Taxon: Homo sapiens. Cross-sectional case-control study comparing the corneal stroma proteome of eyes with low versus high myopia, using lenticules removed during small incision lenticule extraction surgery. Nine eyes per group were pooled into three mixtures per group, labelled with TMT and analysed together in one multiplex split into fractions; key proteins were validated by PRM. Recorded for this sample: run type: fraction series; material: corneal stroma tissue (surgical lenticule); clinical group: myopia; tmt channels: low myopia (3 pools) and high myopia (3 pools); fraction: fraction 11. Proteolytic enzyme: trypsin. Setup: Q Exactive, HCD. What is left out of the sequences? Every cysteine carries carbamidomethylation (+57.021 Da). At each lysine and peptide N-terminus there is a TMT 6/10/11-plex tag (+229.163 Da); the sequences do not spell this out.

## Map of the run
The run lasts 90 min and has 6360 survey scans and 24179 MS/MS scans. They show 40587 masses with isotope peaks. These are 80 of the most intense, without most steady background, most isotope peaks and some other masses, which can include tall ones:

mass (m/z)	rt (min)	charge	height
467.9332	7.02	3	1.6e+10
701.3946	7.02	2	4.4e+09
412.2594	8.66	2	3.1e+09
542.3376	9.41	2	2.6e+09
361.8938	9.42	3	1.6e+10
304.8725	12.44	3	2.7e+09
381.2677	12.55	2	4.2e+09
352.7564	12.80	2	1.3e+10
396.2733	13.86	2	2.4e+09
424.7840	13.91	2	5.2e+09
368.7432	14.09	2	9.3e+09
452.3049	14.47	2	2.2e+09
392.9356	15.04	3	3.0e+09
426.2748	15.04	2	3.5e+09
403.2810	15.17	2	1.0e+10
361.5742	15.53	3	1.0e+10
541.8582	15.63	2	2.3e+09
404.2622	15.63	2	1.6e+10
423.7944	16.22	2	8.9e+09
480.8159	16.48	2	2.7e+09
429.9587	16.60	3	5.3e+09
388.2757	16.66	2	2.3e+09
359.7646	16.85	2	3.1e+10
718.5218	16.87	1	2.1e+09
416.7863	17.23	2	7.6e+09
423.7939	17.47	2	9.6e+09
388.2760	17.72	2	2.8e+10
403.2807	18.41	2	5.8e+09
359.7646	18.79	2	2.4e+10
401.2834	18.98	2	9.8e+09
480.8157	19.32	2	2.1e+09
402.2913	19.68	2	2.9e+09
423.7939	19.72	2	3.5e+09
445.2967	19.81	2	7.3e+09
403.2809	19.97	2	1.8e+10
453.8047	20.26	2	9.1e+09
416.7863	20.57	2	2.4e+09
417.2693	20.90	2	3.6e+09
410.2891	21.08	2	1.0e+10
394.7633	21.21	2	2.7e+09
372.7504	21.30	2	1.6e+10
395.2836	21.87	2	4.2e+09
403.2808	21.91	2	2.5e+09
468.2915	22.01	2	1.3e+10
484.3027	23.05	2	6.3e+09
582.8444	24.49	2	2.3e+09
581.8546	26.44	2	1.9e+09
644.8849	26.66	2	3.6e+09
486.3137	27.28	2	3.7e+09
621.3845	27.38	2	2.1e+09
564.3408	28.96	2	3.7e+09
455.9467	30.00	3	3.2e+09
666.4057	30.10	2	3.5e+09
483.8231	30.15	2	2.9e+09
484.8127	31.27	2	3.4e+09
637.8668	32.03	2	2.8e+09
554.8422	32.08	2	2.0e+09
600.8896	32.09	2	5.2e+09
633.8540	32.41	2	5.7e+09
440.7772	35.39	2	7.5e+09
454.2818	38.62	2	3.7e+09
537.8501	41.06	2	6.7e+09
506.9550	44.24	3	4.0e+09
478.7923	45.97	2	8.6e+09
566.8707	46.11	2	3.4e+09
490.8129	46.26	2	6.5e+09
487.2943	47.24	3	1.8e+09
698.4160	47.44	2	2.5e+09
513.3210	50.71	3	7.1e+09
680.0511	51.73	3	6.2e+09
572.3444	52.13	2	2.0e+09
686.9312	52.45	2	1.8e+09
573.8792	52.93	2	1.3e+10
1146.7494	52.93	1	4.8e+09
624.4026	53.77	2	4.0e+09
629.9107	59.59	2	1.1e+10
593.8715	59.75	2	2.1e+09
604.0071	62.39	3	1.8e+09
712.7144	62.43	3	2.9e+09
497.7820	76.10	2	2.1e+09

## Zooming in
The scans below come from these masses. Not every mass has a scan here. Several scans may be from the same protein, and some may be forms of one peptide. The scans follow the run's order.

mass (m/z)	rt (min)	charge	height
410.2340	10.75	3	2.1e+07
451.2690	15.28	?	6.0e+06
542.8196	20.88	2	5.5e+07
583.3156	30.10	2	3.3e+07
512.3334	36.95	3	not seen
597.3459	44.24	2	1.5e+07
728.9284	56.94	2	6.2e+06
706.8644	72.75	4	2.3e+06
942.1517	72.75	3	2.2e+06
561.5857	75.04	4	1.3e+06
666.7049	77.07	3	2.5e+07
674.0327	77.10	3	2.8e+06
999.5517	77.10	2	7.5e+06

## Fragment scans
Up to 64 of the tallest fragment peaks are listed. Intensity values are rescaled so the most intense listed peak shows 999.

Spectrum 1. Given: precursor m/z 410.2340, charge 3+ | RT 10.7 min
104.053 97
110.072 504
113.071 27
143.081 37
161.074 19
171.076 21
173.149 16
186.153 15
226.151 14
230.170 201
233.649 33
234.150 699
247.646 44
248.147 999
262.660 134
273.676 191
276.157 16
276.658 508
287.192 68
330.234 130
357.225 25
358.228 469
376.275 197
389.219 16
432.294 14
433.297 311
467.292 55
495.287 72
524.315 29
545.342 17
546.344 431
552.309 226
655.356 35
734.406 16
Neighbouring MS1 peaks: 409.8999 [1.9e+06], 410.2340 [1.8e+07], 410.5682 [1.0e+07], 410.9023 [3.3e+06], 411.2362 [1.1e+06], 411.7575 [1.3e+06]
Possible sequences:
1. GAHGMP[+15.9949]GK, 0.99
Protein: Collagen alpha-2(V) chain (COL5A2, P05997)
Peaks accounted for:
376.275	y1+ +K
433.297	y2+ +G
546.344	y3+ +P[+15.9949]
273.676	y3++
734.406	y5+ +GM
287.192	b1+ +G
358.228	b2+ +A
495.287	b3+ +H
248.147	b3++
552.309	b4+ +G
276.658	b4++
330.234	a2+
467.292	a3+
524.315	a4+
143.081	int(P[+15.9949]G-CO)
171.076	int(P[+15.9949]G)
104.053	immonium M
110.072	immonium H
230.170	cleaved tag

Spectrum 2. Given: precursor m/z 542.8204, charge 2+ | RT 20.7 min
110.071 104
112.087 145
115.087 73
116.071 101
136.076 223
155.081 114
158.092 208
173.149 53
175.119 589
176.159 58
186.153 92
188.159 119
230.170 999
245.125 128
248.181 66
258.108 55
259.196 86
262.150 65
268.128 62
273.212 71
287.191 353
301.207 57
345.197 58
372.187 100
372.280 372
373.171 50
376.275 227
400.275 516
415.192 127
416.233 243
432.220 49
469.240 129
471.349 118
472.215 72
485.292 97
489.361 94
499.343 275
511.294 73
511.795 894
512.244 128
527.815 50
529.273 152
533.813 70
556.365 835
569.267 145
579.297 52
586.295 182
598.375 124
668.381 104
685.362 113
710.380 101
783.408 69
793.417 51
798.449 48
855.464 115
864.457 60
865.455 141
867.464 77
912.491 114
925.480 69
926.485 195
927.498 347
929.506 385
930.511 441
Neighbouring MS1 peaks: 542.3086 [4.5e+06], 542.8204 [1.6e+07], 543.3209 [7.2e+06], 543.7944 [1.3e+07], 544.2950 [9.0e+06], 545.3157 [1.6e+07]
Possible sequences:
1. GLVGPP[+15.9949]GSR, 0.75
Protein: Collagen alpha-2(V) chain (COL5A2, P05997), if the peptide is right
Peaks accounted for:
175.119	y1+ +R
262.150	y2+ +S
432.220	y4+ +P[+15.9949]G
529.273	y5+ +P
586.295	y6+ +G
685.362	y7+ +V
798.449	y8+ +L
287.191	b1+ +G
400.275	b2+ +L
499.343	b3+ +V
556.365	b4+ +G
158.092	y1-NH3+
245.125	y2-NH3+
415.192	y4-NH3+
512.244	y5-NH3+
569.267	y6-NH3+
259.196	a1+
372.280	a2+
471.349	a3+
533.813	precursor-H2O++
258.108	int(P[+15.9949]GS)
268.128	int(GPP[+15.9949])
112.087	immonium R-NH3
230.170	cleaved tag

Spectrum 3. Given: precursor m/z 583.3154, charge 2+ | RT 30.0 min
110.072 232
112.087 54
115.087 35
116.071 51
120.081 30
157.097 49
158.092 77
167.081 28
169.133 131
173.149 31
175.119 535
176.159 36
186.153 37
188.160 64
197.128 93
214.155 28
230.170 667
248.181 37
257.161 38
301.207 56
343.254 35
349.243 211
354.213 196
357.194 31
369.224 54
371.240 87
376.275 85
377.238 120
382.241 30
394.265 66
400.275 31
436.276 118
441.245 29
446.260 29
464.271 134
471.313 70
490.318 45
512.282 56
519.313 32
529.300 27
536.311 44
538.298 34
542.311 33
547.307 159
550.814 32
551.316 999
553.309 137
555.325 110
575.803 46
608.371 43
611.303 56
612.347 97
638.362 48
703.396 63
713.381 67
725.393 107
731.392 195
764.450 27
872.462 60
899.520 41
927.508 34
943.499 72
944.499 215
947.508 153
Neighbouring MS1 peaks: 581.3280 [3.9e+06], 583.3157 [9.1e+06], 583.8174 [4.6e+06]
Possible sequences:
1. FSM[+15.9949]PSPVR, 0.95
Protein: Cartilage acidic protein 1 (CRTAC1, Q9NQ79)
Peaks accounted for:
175.119	y1+ +R
371.240	y3+ +PV
555.325	y5+ +PS
377.238	b1+ +F
464.271	b2+ +S
611.303	b3+ +M[+15.9949]
158.092	y1-NH3+
257.161	y2-NH3+
354.213	y3-NH3+
441.245	y4-NH3+
538.298	y5-NH3+
638.362	y6-CH4SO+
725.393	y7-CH4SO+
446.260	b2-H2O+
547.307	b3-CH4SO+
731.392	b5-CH4SO+
927.508	b7-CH4SO+
349.243	a1+
436.276	a2+
551.316	precursor-CH4SO++
112.087	immonium R-NH3
120.081	immonium F
230.170	cleaved tag

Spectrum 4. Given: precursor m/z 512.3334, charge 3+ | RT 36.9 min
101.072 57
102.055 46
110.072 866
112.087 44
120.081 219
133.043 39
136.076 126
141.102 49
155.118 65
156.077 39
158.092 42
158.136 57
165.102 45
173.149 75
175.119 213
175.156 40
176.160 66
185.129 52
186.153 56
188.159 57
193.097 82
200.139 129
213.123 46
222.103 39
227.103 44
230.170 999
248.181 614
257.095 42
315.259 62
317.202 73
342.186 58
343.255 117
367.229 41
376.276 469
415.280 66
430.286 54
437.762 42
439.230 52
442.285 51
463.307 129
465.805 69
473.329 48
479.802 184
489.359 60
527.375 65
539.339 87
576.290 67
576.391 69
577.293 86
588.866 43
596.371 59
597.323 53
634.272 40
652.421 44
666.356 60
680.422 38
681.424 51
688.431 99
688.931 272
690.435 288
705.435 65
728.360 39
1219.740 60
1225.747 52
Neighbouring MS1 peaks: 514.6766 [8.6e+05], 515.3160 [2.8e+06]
Possible sequences:
1. LKEEISK selected as M+1, 0.75
2. LEKEISK selected as M+1, 0.25
More than one peptide fits the precursor and some of the fragments.
Protein: Stress-70 protein, mitochondrial (HSPA9, P38646), if the peptide is right
Peaks accounted for, taking the likeliest candidate:
376.276	y1+ +K
463.307	y2+ +S
576.391	y3+ +I
705.435	y4+ +E
596.371	y6++ +KE
343.255	b1+ +L
415.280	b3++ +KE
479.802	b4++ +E
315.259	a1+
102.055	immonium E
230.170	cleaved tag

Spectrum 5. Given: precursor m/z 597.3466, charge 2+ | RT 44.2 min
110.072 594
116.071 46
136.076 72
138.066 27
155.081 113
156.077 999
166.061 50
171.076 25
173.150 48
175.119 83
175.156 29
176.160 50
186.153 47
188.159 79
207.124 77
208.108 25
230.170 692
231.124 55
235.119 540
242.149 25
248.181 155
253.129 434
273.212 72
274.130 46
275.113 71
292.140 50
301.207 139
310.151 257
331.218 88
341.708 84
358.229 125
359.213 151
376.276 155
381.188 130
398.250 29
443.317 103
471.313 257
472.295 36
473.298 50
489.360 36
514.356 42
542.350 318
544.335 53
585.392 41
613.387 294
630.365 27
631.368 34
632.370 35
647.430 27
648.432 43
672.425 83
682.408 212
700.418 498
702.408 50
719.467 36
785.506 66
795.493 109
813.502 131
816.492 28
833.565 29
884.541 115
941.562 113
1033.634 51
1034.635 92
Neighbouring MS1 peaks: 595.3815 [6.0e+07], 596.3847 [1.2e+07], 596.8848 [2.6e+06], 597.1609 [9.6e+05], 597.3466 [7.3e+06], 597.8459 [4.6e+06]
Possible sequences:
1. AGLAASLAGPH, 0.99
Protein: Extracellular superoxide dismutase [Cu-Zn] (SOD3, P08294)
Peaks accounted for:
156.077	y1+ +H
253.129	y2+ +P
310.151	y3+ +G
381.188	y4+ +A
301.207	b1+ +A
358.229	b2+ +G
471.313	b3+ +L
542.350	b4+ +A
613.387	b5+ +A
700.418	b6+ +S
813.502	b7+ +L
884.541	b8+ +A
941.562	b9+ +G
138.066	y1-H2O+
235.119	y2-H2O+
292.140	y3-H2O+
682.408	b6-H2O+
795.493	b7-H2O+
273.212	a1+
443.317	a3+
514.356	a4+
585.392	a5+
672.425	a6+
785.506	a7+
155.081	int(GP)
242.149	int(GLA)
110.072	immonium H
230.170	cleaved tag

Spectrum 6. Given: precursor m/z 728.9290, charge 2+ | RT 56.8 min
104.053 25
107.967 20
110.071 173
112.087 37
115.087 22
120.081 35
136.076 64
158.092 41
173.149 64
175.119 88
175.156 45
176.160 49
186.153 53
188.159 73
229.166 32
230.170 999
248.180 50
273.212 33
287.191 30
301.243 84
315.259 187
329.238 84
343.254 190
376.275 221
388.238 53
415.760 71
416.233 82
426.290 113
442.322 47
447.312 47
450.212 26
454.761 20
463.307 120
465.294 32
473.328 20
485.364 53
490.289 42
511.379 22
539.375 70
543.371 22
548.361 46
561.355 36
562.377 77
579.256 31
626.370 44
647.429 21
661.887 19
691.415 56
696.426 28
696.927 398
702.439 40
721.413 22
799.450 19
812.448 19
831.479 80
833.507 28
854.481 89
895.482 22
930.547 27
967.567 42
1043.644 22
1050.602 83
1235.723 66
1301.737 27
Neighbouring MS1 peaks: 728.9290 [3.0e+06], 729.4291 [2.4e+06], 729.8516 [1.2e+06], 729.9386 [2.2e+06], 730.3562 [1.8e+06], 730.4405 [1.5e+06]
Possible sequences:
1. LM[+15.9949]IYEVSK, 0.99
Protein: Immunoglobulin lambda variable 2-8 (IGLV2-8, P01709)
Peaks accounted for:
376.275	y1+ +K
463.307	y2+ +S
562.377	y3+ +V
691.415	y4+ +E
854.481	y5+ +Y
967.567	y6+ +I
343.254	b1+ +L
490.289	b2+ +M[+15.9949]
895.482	b5+ +IYE
1050.602	y7-CH4SO+
426.290	b2-CH4SO+
539.375	b3-CH4SO+
702.439	b4-CH4SO+
831.479	b5-CH4SO+
930.547	b6-CH4SO+
315.259	a1+
696.927	precursor-CH4SO++
104.053	immonium M
136.076	immonium Y
230.170	cleaved tag

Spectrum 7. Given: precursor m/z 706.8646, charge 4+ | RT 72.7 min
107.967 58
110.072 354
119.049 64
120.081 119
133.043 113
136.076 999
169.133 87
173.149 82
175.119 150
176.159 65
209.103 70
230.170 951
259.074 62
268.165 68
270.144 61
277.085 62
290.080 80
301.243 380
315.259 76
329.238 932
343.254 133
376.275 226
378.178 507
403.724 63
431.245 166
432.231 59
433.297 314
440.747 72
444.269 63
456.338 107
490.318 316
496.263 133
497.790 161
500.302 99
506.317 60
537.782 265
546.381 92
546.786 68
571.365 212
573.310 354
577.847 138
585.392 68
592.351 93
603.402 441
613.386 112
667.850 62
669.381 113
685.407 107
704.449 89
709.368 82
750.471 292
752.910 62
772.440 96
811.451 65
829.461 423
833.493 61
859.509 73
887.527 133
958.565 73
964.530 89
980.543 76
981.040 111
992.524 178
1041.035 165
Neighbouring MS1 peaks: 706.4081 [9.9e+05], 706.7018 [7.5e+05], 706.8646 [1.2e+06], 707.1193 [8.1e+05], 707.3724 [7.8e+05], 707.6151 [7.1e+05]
Possible sequences:
1. IIDGGSGYLCEM[+15.9949]EPVAHFGLGK, 0.99
Protein: Cartilage acidic protein 1 (CRTAC1, Q9NQ79)
Peaks accounted for:
376.275	y1+ +K
433.297	y2+ +G
546.381	y3+ +L
603.402	y4+ +G
750.471	y5+ +F
887.527	y6+ +H
444.269	y6++
958.565	y7+ +A
577.847	y9++ +PV
343.254	b1+ +I
456.338	b2+ +I
571.365	b3+ +D
685.407	b5+ +GG
772.440	b6+ +S
829.461	b7+ +G
992.524	b8+ +Y
585.392	y4-H2O+
811.451	b7-H2O+
315.259	a1+
964.530	a8+
209.103	int(AH)
259.074	int(EM[+15.9949]-H2O)
268.165	int(PVA)
277.085	int(EM[+15.9949])
290.080	int(CE)
110.072	immonium H
120.081	immonium F
133.043	immonium C(cam)
136.076	immonium Y
230.170	cleaved tag

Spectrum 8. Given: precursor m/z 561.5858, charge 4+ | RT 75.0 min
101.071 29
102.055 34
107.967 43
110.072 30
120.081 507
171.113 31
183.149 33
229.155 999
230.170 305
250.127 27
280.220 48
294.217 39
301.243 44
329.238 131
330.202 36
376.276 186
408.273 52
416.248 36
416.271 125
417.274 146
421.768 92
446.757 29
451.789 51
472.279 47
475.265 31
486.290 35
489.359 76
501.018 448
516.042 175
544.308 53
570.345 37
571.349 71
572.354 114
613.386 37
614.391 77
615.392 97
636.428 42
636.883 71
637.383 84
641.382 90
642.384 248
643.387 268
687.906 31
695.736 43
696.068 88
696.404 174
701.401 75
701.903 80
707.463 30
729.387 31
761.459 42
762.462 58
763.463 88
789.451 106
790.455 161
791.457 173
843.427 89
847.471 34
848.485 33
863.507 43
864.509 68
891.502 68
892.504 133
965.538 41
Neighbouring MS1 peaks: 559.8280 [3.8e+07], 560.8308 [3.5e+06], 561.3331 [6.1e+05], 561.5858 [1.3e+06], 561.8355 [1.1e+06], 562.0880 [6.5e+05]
Possible sequences: no confident match

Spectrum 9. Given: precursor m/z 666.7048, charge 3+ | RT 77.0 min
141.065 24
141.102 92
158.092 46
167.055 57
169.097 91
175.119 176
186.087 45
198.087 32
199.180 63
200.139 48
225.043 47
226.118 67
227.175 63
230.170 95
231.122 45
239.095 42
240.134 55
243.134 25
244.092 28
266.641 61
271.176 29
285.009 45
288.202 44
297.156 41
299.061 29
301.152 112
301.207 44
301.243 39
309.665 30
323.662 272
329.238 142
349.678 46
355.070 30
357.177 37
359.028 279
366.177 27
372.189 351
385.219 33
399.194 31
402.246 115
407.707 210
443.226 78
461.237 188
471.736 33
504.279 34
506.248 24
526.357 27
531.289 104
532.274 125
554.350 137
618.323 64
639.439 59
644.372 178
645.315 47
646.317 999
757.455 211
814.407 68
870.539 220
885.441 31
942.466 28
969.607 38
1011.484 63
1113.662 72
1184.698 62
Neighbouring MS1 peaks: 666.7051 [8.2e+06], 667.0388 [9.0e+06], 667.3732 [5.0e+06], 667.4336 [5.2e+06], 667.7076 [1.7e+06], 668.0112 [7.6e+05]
Possible sequences:
1. ACANPAAGSVILLENLR, 0.99
Protein: Phosphoglycerate kinase 1 (PGK1, P00558)
Peaks accounted for:
175.119	y1+ +R
288.202	y2+ +L
402.246	y3+ +N
531.289	y4+ +E
644.372	y5+ +L
757.455	y6+ +L
870.539	y7+ +I
969.607	y8+ +V
1113.662	y10+ +GS
1184.698	y11+ +A
301.207	b1+ +A
461.237	b2+ +C
532.274	b3+ +A
646.317	b4+ +N
814.407	b6+ +PA
885.441	b7+ +A
942.466	b8+ +G
158.092	y1-NH3+
271.176	y2-NH3+
385.219	y3-NH3+
443.226	b2-H2O+
1011.484	b9-H2O+
504.279	a3+
618.323	a4+
141.102	int(PA-CO)
169.097	int(PA)
186.087	int(AN)
199.180	int(IL-CO)
227.175	int(IL)
240.134	int(PAA)
243.134	int(LE)
244.092	int(EN)
297.156	int(PAAG)
357.177	int(LEN)
230.170	cleaved tag

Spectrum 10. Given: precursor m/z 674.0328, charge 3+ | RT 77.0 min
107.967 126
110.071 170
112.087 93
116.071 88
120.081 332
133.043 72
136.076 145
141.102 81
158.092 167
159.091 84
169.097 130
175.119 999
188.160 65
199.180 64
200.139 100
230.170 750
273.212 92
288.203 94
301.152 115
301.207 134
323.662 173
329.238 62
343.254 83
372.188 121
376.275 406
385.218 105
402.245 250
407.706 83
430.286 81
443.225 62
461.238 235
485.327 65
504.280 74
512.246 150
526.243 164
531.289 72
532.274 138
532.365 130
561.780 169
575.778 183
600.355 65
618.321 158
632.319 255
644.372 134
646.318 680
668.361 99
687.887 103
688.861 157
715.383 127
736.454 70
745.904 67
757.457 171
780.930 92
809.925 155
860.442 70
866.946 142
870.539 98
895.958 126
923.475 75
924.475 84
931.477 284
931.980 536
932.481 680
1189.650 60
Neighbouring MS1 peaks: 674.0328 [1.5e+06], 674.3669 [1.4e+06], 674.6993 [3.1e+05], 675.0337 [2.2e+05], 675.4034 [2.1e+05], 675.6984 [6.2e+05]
Possible sequences: none found

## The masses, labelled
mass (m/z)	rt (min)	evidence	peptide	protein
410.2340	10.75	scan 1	GAHGMP[+15.9949]GK	COL5A2
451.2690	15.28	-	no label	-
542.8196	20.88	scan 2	GLVGPP[+15.9949]GSR (uncertain)	COL5A2, if the peptide is right
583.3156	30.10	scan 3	FSM[+15.9949]PSPVR	CRTAC1
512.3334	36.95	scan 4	LKEEISK selected as M+1 (uncertain)	HSPA9, if the peptide is right
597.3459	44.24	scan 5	AGLAASLAGPH	SOD3
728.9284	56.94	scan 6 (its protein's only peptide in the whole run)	LM[+15.9949]IYEVSK	IGLV2-8 (rests on one peptide)
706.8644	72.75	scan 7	IIDGGSGYLCEM[+15.9949]EPVAHFGLGK	CRTAC1
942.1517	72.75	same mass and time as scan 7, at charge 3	IIDGGSGYLCEM[+15.9949]EPVAHFGLGK	CRTAC1
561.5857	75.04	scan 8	no label	-
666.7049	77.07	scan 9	ACANPAAGSVILLENLR	PGK1
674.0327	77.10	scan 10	no label	-
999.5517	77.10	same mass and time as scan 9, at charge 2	ACANPAAGSVILLENLR	PGK1

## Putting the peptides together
- Scans 3 and 7: 2 peptides of Cartilage acidic protein 1 (CRTAC1, Q9NQ79). These scans cover residues 339-346 and 476-497 of its 661 residues.